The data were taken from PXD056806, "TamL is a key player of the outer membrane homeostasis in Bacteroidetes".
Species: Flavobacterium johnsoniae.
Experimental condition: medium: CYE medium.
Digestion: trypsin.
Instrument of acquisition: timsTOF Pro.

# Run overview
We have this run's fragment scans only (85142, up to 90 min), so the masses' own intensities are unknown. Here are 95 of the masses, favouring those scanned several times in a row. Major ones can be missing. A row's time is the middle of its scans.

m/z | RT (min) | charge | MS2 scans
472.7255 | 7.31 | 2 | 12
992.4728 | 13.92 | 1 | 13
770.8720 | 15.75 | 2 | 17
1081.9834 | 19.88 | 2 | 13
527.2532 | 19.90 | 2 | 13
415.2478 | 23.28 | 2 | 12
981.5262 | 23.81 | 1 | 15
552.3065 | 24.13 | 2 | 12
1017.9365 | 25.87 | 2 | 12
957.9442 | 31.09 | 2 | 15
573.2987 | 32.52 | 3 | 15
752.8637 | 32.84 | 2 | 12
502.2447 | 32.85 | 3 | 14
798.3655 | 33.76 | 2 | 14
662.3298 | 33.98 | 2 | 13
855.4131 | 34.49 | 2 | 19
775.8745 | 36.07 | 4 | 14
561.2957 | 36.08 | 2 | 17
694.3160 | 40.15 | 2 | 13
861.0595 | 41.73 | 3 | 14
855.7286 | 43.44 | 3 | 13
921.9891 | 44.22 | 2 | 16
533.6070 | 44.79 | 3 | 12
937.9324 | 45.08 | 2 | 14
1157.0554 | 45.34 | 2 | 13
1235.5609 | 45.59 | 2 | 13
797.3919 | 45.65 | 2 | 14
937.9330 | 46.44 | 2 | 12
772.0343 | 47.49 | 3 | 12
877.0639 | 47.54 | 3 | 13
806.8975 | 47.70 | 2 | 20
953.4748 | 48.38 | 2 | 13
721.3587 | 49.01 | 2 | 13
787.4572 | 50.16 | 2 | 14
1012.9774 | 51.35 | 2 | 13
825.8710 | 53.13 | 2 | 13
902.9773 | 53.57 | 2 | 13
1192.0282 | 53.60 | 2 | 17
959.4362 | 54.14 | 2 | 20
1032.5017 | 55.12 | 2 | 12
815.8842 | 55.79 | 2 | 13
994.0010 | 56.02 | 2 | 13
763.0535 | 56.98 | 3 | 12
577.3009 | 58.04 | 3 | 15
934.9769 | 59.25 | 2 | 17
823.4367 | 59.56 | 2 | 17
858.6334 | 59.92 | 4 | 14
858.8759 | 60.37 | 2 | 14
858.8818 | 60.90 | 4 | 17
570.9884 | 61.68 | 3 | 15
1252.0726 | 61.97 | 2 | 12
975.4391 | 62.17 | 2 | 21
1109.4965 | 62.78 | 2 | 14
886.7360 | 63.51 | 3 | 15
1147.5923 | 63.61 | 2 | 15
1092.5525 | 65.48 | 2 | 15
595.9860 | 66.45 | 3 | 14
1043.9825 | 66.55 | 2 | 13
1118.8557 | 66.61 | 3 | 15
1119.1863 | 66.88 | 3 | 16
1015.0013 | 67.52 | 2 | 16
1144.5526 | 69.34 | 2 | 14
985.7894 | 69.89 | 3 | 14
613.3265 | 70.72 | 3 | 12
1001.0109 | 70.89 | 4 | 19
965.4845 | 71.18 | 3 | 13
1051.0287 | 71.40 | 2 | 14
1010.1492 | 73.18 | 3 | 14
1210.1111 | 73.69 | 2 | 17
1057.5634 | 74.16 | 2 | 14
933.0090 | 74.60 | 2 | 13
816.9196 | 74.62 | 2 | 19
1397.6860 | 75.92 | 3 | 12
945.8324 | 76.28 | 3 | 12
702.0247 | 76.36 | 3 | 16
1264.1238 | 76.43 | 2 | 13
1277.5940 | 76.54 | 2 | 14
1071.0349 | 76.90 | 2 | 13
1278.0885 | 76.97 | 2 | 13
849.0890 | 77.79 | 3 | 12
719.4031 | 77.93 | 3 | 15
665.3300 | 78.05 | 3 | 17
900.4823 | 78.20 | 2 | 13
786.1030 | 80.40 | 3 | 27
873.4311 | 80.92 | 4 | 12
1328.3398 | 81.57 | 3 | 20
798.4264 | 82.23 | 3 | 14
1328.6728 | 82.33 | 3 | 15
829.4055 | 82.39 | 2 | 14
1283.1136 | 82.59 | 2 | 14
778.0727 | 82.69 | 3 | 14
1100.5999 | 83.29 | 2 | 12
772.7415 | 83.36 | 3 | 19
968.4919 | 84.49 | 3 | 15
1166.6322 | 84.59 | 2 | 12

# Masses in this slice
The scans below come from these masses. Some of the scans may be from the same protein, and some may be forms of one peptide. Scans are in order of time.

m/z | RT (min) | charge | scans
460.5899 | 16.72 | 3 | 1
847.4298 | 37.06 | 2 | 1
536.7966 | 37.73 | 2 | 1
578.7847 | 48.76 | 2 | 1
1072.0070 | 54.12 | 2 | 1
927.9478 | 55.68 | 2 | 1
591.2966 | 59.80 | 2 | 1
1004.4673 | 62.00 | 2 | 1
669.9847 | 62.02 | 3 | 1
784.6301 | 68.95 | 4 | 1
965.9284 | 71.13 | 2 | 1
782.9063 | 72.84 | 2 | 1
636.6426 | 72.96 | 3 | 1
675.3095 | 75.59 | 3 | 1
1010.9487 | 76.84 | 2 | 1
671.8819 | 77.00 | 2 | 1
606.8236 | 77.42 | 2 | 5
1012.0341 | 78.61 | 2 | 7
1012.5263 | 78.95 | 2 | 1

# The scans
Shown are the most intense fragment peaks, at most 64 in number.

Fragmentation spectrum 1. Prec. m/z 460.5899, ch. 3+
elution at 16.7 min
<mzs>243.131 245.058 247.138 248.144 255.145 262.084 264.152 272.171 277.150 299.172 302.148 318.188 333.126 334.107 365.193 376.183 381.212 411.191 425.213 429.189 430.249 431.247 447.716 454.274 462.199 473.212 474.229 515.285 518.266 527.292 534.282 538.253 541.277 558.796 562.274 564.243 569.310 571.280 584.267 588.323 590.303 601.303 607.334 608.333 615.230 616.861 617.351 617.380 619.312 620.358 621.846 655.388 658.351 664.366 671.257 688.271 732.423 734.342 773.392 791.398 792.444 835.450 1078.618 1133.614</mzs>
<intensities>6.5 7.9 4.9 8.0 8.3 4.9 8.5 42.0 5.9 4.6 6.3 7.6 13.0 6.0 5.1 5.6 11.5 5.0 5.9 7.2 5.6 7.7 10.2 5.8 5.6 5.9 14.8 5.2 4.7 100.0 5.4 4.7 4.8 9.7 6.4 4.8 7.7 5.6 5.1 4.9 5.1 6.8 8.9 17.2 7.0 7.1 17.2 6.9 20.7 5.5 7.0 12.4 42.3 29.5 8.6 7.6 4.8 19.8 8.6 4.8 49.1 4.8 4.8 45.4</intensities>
Fragment matches: 255.145 is y(2)-NH3, 264.152 is y(5)++, 272.171 is y(2), 365.193 is int NLH, 527.292 is y(5), 558.796 is y(10)-NH3++, 571.280 is b(5)-NH3, 608.333 is y(11)-NH3++, 655.388 is y(6), 792.444 is y(7), 835.450 is b(7)-H2O, 1133.614 is y(10)
ID: FVNNLHKPSAPR (confidence 99%)

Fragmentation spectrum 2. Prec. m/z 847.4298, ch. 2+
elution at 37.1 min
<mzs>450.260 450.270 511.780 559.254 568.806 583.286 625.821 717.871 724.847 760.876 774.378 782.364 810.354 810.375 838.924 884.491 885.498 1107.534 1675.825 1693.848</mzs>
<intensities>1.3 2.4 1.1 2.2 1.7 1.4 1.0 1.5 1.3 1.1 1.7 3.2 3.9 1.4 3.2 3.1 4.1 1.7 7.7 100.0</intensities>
Fragment matches: 450.270 is y(4), 559.254 is b(5), 625.821 is y(11)++, 717.871 is y(13)++, 724.847 is b(13)++, 774.378 is b(14)++, 782.364 is a(7), 810.354 is b(7), 838.924 is prec-NH3++, 884.491 is y(8), 1107.534 is b(10), 1693.848 is prec
ID: VC(cam)LADNHPVTHFGVK (confidence 99%)

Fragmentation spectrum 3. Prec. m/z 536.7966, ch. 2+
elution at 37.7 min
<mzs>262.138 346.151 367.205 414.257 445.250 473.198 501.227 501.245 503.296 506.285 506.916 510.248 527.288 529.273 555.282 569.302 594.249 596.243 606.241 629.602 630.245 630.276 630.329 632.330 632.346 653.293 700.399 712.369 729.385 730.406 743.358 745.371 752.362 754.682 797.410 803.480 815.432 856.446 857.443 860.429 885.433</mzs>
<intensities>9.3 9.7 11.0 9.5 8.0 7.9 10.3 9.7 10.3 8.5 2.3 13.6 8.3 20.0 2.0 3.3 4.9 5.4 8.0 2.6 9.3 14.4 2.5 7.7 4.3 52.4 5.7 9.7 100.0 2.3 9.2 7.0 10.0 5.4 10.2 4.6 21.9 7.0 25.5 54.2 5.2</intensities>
Fragment matches: 503.296 is y(4), 555.282 is int PETQV, 632.330 is y(5), 712.369 is y(6)-NH3, 729.385 is y(6), 860.429 is y(7)
ID: IVMPETQVR (confidence 99%)
Likely also present: KDADAEIIVGGNYDK [z=3] - 262.138 is y(2), 501.227 is b(5), 630.276 is b(6), 653.293 is y(6), 743.358 is b(7), 752.362 is y(7), 856.446 is b(8)

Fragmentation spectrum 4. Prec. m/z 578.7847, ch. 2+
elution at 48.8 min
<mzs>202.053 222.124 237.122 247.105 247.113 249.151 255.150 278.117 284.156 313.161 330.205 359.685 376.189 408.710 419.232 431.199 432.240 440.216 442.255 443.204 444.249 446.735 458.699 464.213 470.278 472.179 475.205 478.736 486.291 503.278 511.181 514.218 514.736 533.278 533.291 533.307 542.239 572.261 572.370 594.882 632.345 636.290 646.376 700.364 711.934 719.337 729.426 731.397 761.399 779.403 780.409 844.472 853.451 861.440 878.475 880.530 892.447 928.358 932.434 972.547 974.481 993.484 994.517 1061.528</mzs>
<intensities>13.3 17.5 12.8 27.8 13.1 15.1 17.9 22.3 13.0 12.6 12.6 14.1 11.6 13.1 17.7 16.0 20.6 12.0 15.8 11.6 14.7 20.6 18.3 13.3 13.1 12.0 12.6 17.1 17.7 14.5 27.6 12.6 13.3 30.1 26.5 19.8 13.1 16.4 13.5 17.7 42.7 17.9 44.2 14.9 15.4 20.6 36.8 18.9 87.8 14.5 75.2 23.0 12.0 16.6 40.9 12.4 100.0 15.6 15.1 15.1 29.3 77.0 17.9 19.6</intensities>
Fragment matches: 237.122 is a(2), 247.105 is b(2)-H2O, 432.240 is y(4), 511.181 is b(4), 533.291 is y(5), 646.376 is y(6), 761.399 is y(7), 892.447 is y(8), 993.484 is y(9)
ID: YTMDITVDAK (confidence 99%)

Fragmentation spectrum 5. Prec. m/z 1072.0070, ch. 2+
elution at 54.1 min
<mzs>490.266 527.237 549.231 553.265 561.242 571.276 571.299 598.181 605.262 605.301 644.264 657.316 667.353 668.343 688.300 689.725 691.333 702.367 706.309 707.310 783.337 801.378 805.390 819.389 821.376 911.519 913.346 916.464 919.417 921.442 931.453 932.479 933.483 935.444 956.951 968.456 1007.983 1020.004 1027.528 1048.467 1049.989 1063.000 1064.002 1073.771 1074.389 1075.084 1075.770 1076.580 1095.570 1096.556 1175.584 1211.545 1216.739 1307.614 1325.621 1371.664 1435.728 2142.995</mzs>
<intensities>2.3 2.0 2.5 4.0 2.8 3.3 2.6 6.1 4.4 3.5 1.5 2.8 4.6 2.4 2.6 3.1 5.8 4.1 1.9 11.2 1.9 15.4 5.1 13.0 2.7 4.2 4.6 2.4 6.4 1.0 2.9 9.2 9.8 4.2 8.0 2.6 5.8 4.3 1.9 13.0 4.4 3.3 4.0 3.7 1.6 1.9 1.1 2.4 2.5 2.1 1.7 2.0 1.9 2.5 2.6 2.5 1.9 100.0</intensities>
Fragment matches: 490.266 is y(4), 605.262 is b(6), 688.300 is b(7)-H2O, 691.333 is y(6), 706.309 is b(7), 801.378 is b(8)-H2O, 805.390 is y(7), 819.389 is b(8), 919.417 is y(8), 932.479 is b(9), 933.483 is b(9) 13C, 956.951 is y(17)++, 1048.467 is y(9), 1063.000 is prec-H2O++, 1211.545 is y(10), 2142.995 is prec
ID: MVSGTETIIYENNSNDSLR (confidence 99%)

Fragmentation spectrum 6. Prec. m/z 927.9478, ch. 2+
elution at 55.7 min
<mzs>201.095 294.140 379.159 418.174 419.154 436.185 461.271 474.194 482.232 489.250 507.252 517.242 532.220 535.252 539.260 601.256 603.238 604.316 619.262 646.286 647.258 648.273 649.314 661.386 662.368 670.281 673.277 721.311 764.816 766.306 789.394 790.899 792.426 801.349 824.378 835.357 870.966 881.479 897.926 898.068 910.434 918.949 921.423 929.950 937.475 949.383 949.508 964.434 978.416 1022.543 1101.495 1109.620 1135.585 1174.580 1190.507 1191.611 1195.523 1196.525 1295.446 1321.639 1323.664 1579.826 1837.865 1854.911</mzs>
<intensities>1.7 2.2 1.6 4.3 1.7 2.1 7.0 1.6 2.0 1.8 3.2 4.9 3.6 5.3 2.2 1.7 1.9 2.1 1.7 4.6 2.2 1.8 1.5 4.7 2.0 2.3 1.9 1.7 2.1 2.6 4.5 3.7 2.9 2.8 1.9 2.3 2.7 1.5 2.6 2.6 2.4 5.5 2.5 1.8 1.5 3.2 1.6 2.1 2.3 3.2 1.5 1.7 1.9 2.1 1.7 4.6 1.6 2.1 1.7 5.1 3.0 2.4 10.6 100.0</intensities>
Fragment matches: 379.159 is b(3), 418.174 is b(4)-H2O, 419.154 is b(4)-NH3, 436.185 is b(4), 461.271 is y(4), 507.252 is a(5), 517.242 is b(5)-H2O, 535.252 is b(5), 646.286 is b(6)-H2O, 647.258 is b(6)-NH3, 661.386 is y(6), 721.311 is b(7), 789.394 is y(15)++, 792.426 is y(7), 835.357 is b(8), 918.949 is prec-H2O++, 1174.580 is y(11)-NH3, 1191.611 is y(11)
ID: YNTGVEGNDLMTVSQVK (confidence 99%)

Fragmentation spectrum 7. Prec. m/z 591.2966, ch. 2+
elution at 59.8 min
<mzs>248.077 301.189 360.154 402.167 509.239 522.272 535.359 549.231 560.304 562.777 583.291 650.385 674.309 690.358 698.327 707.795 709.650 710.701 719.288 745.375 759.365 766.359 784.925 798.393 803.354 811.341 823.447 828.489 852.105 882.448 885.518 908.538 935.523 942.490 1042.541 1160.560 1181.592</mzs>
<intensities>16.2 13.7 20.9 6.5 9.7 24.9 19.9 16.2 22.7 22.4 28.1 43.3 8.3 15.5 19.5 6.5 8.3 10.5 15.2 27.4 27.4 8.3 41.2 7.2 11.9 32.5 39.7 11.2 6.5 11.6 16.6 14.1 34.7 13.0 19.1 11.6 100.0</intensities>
Fragment matches: 360.154 is b(3), 509.239 is b(9)-H2O++, 535.359 is y(4), 650.385 is y(5), 935.523 is y(8), 1181.592 is prec
ID: DMLGDDLFKK (confidence 90%)

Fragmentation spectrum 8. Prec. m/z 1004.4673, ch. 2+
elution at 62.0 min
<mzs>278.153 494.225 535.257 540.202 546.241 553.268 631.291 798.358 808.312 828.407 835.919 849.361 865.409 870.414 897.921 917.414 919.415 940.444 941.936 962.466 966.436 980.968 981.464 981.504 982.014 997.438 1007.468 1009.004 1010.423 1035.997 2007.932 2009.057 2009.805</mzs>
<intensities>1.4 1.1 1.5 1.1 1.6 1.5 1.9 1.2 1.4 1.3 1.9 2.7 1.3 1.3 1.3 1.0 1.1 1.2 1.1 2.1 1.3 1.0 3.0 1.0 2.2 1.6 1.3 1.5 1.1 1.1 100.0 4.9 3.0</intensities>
Fragment matches: 278.153 is y(2), 535.257 is y(4), 835.919 is y(14)++, 849.361 is y(7), 870.414 is y(15)-H2O++, 962.466 is y(8), 2007.932 is prec
ID: SYSTDEILHIANEQEMK (confidence 90%)

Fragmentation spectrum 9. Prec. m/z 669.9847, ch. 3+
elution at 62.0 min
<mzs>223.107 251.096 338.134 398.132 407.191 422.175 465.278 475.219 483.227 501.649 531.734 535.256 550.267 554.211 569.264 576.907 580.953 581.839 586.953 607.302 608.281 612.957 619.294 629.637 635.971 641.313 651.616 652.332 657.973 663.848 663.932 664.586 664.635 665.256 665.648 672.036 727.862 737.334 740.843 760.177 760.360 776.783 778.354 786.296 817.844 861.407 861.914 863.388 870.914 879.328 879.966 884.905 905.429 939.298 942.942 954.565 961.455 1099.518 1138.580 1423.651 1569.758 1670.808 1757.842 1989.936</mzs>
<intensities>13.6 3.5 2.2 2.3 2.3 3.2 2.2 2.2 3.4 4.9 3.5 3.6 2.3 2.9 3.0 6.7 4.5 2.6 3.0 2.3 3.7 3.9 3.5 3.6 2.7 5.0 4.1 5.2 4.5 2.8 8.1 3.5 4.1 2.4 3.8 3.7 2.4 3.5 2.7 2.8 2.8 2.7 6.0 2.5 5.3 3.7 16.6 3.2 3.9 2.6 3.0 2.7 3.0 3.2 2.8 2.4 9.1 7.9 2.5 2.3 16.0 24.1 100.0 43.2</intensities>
Fragment matches: 223.107 is a(2), 338.134 is b(3), 407.191 is y(3), 535.256 is y(4), 550.267 is y(9)++, 554.211 is b(5), 727.862 is y(12)++, 737.334 is b(13)++, 778.354 is y(6), 870.914 is y(15)-NH3++, 1099.518 is y(9), 1569.758 is y(13), 1670.808 is y(14), 1757.842 is y(15)
ID: SYSTDEILHIANEQEMK (confidence 99%)

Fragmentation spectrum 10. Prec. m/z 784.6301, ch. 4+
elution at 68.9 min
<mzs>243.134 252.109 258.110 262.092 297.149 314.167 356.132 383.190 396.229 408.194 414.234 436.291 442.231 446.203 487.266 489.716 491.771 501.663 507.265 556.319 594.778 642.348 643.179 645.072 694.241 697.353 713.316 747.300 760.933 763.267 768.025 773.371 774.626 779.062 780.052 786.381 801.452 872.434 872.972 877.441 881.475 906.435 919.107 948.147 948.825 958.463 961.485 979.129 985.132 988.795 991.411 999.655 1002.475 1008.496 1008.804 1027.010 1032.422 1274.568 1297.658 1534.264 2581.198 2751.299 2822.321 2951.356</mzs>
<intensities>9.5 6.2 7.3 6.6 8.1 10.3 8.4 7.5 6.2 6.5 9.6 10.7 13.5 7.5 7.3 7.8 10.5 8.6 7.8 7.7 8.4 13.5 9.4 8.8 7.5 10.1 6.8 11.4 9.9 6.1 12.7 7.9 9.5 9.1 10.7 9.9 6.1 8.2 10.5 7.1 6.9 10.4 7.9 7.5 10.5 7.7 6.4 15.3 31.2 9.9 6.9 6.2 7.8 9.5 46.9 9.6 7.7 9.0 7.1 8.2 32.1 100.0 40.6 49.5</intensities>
Fragment matches: 258.110 is int EAG, 314.167 is b(3), 414.234 is a(5), 442.231 is b(5), 773.371 is b(14)++, 801.452 is y(7)-NH3, 958.463 is y(16)-NH3++, 2581.198 is y(21), 2751.299 is y(23), 2822.321 is y(24), 2951.356 is y(25)
ID: LAEAGLYAYNHNLDTSEEYYKDVISTR (confidence 60%); or something else (confidence 40%)

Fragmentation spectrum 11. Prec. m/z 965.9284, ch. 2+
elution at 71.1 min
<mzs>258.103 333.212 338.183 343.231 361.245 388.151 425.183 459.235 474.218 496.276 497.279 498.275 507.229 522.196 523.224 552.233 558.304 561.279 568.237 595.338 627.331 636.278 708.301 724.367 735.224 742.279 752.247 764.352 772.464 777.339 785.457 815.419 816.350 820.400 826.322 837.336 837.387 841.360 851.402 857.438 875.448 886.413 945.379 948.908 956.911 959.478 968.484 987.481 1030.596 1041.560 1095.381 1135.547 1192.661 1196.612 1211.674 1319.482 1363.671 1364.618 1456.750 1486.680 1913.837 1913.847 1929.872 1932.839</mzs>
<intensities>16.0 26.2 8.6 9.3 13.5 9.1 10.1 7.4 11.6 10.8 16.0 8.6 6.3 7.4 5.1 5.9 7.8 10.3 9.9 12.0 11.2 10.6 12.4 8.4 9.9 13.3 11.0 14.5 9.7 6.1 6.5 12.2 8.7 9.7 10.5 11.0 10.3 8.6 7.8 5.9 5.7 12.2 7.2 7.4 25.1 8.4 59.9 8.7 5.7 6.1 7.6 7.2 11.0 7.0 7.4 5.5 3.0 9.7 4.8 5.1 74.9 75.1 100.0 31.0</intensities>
Fragment matches: 333.212 is y(3), 388.151 is b(3)-NH3, 496.276 is y(4), 568.237 is b(4), 595.338 is y(5), 837.387 is y(13)++, 956.911 is prec-H2O++, 987.481 is y(8), 1319.482 is b(10)-NH3
ID: QEFYNDFNDYVYSVK (confidence 90%)

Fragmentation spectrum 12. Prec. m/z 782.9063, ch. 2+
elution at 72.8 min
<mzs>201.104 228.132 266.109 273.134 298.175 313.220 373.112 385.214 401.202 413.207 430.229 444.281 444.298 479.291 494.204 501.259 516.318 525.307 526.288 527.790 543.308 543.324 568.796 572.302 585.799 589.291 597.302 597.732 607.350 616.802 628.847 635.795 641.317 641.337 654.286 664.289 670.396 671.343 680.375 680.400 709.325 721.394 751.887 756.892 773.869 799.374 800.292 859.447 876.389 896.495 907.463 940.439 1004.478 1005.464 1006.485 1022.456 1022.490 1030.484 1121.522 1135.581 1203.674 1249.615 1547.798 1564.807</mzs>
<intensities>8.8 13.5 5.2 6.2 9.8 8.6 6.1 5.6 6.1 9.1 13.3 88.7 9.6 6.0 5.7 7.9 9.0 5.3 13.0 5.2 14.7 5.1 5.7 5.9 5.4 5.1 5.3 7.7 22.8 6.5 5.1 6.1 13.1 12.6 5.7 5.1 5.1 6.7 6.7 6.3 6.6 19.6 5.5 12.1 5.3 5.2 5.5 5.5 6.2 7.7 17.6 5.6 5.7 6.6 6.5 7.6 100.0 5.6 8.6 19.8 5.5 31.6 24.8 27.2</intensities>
Fragment matches: 228.132 is int IN, 298.175 is b(3)-H2O, 413.207 is b(4)-NH3, 430.229 is b(4), 444.281 is y(4), 525.307 is b(5)-H2O, 526.288 is b(5)-NH3, 543.308 is b(5), 607.350 is y(5), 616.802 is y(10)-NH3++, 641.317 is b(6)-NH3, 721.394 is y(6), 907.463 is y(7), 940.439 is b(8)-H2O, 1004.478 is y(8)-H2O, 1005.464 is y(8)-NH3, 1022.490 is y(8), 1121.522 is b(9), 1135.581 is y(9), 1249.615 is y(10)
ID: TTINIDWNYPLSK (confidence 99%)

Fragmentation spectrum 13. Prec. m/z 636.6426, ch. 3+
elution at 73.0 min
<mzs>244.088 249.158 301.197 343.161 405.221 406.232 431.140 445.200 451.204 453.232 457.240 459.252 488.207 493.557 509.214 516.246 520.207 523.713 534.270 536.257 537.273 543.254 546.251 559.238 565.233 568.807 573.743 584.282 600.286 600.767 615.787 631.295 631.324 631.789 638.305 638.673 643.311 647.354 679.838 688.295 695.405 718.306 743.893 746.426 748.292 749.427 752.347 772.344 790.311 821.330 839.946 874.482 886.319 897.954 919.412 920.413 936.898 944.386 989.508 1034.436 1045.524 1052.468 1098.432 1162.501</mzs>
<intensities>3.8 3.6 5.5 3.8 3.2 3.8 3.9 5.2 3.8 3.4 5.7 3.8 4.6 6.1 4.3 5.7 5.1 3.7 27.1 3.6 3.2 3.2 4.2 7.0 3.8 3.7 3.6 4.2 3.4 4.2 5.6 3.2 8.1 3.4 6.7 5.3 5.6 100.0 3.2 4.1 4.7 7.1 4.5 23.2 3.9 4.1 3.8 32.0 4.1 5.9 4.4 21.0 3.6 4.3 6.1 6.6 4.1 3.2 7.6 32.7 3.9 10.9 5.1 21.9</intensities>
Fragment matches: 343.161 is int DQV, 405.221 is y(3), 431.140 is int DGEE, 451.204 is b(8)-H2O++, 457.240 is b(4), 509.214 is b(9)-NH3++, 520.207 is int EFDQ, 534.270 is y(4), 631.295 is b(11)++, 643.311 is b(6), 647.354 is y(5), 746.426 is y(6), 752.347 is b(13)++, 772.344 is b(7), 874.482 is y(7), 919.412 is b(8), 920.413 is b(8) 13C, 989.508 is y(8), 1034.436 is b(9), 1162.501 is b(10)
ID: NVKDGEEFDQVLEMVR (confidence 99%)

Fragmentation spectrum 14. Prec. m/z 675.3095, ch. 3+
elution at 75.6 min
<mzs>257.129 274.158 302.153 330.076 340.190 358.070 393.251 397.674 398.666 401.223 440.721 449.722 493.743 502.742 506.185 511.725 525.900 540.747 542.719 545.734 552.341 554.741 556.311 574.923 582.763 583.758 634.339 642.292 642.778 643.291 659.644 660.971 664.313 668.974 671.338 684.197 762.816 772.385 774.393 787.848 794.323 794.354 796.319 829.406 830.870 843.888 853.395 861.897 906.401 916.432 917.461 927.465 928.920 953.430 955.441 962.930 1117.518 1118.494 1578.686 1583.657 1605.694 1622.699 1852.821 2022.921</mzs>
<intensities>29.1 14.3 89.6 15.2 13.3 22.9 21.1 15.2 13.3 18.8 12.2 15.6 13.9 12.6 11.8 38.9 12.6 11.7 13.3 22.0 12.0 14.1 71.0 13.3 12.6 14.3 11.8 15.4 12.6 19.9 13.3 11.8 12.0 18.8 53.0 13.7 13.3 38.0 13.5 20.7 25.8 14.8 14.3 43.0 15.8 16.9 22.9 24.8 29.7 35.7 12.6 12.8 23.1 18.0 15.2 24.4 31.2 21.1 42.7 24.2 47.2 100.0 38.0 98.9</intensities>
Fragment matches: 397.674 is y(6)++, 664.313 is b(12)-NH3++, 671.338 is y(11)++, 794.323 is y(6), 843.888 is y(14)++
ID: SYSTDEILHIANEQEM(ox)K (confidence 60%); or something else (confidence 40%)

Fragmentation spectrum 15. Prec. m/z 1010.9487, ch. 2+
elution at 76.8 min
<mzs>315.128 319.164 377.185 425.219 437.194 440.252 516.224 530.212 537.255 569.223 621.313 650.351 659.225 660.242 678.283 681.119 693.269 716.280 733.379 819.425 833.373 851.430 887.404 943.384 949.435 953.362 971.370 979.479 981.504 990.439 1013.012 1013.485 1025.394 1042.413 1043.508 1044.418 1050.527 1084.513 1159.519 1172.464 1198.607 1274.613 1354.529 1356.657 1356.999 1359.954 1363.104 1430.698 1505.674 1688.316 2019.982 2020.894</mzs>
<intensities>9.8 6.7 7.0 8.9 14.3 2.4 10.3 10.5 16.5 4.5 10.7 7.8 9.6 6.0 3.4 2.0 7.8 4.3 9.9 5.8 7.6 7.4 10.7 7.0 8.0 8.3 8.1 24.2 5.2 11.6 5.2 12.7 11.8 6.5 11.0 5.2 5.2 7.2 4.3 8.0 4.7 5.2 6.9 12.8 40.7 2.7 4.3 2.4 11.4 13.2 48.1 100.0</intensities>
Fragment matches: 315.128 is b(3), 319.164 is y(3), 650.351 is y(6), 659.225 is b(6)-H2O, 851.430 is y(8), 943.384 is a(8), 953.362 is b(8)-H2O, 971.370 is b(8), 979.479 is y(10), 1025.394 is b(9)-NH3, 1042.413 is b(9), 1050.527 is y(11), 1354.529 is b(13)-NH3, 2020.894 is prec
ID: EGQAMC(cam)FFAGANSIFAGDK (confidence 90%)

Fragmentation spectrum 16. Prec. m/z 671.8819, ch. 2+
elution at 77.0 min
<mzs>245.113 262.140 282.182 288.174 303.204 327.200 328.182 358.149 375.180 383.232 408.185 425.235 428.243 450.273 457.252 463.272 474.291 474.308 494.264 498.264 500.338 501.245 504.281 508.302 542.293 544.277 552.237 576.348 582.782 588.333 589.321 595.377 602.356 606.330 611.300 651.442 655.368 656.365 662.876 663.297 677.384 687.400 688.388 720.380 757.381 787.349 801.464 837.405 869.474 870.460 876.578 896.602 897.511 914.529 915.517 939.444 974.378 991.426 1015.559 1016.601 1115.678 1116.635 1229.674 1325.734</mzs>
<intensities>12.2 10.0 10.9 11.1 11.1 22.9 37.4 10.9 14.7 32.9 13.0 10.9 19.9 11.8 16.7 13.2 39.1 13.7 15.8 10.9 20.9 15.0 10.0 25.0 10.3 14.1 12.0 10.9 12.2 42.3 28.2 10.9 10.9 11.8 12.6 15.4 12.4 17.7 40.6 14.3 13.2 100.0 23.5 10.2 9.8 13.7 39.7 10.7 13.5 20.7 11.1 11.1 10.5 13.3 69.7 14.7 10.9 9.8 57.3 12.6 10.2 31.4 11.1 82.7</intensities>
Fragment matches: 245.113 is y(2)-NH3, 262.140 is y(2), 327.200 is b(3), 428.243 is b(4), 474.291 is y(4), 542.293 is b(5), 589.321 is y(5), 606.330 is y(11)-H2O++, 655.368 is b(6), 662.876 is prec-H2O++, 688.388 is y(6), 801.464 is y(7), 869.474 is b(8), 897.511 is y(8)-H2O, 915.517 is y(8), 1229.674 is y(11)
ID: LNVTNLVDLVN(deam)K (confidence 95%)

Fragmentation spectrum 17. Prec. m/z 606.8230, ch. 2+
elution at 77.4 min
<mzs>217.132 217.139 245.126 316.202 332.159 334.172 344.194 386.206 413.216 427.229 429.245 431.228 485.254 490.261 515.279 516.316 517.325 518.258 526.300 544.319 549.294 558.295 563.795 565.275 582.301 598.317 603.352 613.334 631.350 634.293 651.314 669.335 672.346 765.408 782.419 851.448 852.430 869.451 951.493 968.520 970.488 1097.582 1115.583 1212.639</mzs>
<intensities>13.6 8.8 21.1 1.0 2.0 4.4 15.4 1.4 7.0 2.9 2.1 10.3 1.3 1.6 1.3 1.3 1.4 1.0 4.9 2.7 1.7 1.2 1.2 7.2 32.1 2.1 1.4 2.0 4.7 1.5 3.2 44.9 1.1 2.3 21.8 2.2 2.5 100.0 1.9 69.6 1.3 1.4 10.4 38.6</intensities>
Fragment matches: no ion series assigned
ID: not identified

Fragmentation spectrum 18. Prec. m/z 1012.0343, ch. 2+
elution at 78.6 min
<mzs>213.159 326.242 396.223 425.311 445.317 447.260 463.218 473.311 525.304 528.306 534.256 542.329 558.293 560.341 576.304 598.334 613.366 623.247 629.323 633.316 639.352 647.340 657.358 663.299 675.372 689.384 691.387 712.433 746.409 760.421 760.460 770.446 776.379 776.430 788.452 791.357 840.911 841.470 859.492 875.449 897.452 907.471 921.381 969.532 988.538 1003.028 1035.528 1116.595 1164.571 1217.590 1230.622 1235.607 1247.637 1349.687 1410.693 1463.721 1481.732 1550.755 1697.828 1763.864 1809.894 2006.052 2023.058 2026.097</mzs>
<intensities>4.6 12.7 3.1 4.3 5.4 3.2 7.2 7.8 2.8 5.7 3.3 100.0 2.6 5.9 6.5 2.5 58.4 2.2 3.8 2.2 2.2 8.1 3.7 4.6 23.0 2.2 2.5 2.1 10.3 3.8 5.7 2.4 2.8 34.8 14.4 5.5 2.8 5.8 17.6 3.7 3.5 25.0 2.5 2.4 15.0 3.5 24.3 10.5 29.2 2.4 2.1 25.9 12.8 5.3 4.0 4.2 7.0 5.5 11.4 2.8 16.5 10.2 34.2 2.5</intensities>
Fragment matches: 213.159 is b(2), 326.242 is b(3), 396.223 is int PNAI, 445.317 is a(4), 447.260 is int VIFS, 463.218 is int IFSD, 473.311 is b(4), 525.304 is y(5)-NH3, 542.329 is y(5), 560.341 is b(5), 613.366 is y(6), 657.358 is b(6)-H2O, 675.372 is b(6), 760.460 is a(7), 770.446 is b(7)-H2O, 776.430 is y(7), 788.452 is b(7), 840.911 is y(15)-NH3++, 841.470 is b(8)-H2O, 859.492 is b(8), 897.452 is y(16)-NH3++, 907.471 is y(8), 988.538 is b(9), 1003.028 is prec-H2O++, 1035.528 is y(9), 1116.595 is b(10), 1164.571 is y(10), 1217.590 is y(11)-H2O, 1230.622 is b(11)-NH3, 1235.607 is y(11), 1247.637 is b(11), 1410.693 is b(12), 1463.721 is y(13), 1481.732 is b(13), 1550.755 is y(14), 1697.828 is y(15), 1763.864 is b(16), 2023.058 is prec
ID: IVIFSDLAEQMYAPNAIK (confidence 99%)

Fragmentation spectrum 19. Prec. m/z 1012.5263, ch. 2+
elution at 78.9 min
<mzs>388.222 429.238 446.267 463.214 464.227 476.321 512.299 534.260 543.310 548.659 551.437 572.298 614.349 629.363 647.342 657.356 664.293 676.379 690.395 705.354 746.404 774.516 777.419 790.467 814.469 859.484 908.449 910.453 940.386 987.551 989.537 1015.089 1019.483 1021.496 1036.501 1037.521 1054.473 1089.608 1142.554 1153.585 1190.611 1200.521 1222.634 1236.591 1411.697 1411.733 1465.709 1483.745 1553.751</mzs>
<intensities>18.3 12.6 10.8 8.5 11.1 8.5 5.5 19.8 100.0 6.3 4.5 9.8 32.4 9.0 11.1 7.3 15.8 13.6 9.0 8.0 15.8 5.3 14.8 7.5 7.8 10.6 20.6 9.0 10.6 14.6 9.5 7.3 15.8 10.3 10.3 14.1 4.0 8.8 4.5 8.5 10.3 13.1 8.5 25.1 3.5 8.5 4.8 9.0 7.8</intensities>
Relative to scan 18, this peptide measures about 0.98 Da heavier. Shared peaks include scan 18's b(8). Moved by the same mass: scan 18's y(5) to 543.310, y(6) to 614.349, y(7) to 777.419, y(8) to 908.449, y(9) to 1036.501.
Fragment matches: 429.238 is y(4)-NH3, 446.267 is y(4), 463.214 is int IFSD, 543.310 is y(5), 614.349 is y(6), 657.356 is b(6)-H2O, 777.419 is y(7), 859.484 is b(8), 908.449 is y(8), 1019.483 is y(9)-NH3, 1036.501 is y(9), 1236.591 is y(11)
ID: IVIFSDLAEQMYAPN(deam)AIK (confidence 80%); or something else (confidence 20%)

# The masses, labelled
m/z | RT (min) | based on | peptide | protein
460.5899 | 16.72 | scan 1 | FVNNLHKPSAPR | Aminopeptidase N-like protein peptidase family M1 (A5FA98)
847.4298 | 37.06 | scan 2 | VC(cam)LADNHPVTHFGVK | DNA-binding response regulator (A0A1J7CK67)
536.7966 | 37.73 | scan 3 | IVMPETQVR | bioB
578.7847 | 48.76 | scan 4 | YTMDITVDAK | Aminopeptidase N-like protein peptidase family M1 (A5FA98)
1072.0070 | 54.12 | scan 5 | MVSGTETIIYENNSNDSLR | Aminopeptidase N-like protein peptidase family M1 (A5FA98)
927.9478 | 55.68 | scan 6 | YNTGVEGNDLMTVSQVK | bioB
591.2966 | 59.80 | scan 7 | DMLGDDLFKK | Aminopeptidase N-like protein peptidase family M1 (A5FA98)
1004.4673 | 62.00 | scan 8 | SYSTDEILHIANEQEMK | Aminopeptidase N-like protein peptidase family M1 (A5FA98)
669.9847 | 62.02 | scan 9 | SYSTDEILHIANEQEMK | Aminopeptidase N-like protein peptidase family M1 (A5FA98)
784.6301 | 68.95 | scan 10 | LAEAGLYAYNHNLDTSEEYYKDVISTR (uncertain) | bioB, if the peptide is right
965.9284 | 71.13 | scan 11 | QEFYNDFNDYVYSVK | Aminopeptidase N-like protein peptidase family M1 (A5FA98)
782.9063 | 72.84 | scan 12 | TTINIDWNYPLSK | Aminopeptidase N-like protein peptidase family M1 (A5FA98)
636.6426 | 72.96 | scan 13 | NVKDGEEFDQVLEMVR | bioB
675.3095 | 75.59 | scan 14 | SYSTDEILHIANEQEM(ox)K (uncertain) | Aminopeptidase N-like protein peptidase family M1 (A5FA98), if the peptide is right
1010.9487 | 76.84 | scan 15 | EGQAMC(cam)FFAGANSIFAGDK | bioB
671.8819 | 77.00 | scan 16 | LNVTNLVDLVN(deam)K | DNA-binding response regulator (A0A1J7CK67)
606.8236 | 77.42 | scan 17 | not assigned | -
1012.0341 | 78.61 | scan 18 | IVIFSDLAEQMYAPNAIK | DNA-binding response regulator (A0A1J7CK67)
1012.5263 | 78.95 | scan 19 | IVIFSDLAEQMYAPN(deam)AIK (uncertain) | DNA-binding response regulator (A0A1J7CK67), if the peptide is right

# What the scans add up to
- Scans 1, 4, 5, 7, 8, 9, 11 and 12: 7 peptides of Aminopeptidase N-like protein peptidase family M1 (Fjoh_4868, A5FA98). These scans cover residues 57-66, 69-87, 93-104, 154-166, 206-220, 251-267 and 484-493 of its 623 residues. Scan 14 may belong here too.
- Scans 2, 16 and 18: 3 peptides of DNA-binding response regulator (BKM63_09940, A0A1J7CK67). These scans cover residues 4-18, 78-95 and 191-202 of its 209 residues. Scan 19 may belong here too.
- Scans 3, 6, 13 and 15: 4 peptides of Biotin synthase (bioB, A5FLT1). These scans cover residues 68-84, 106-121, 255-263 and 274-292 of its 363 residues. Scan 10 may belong here too.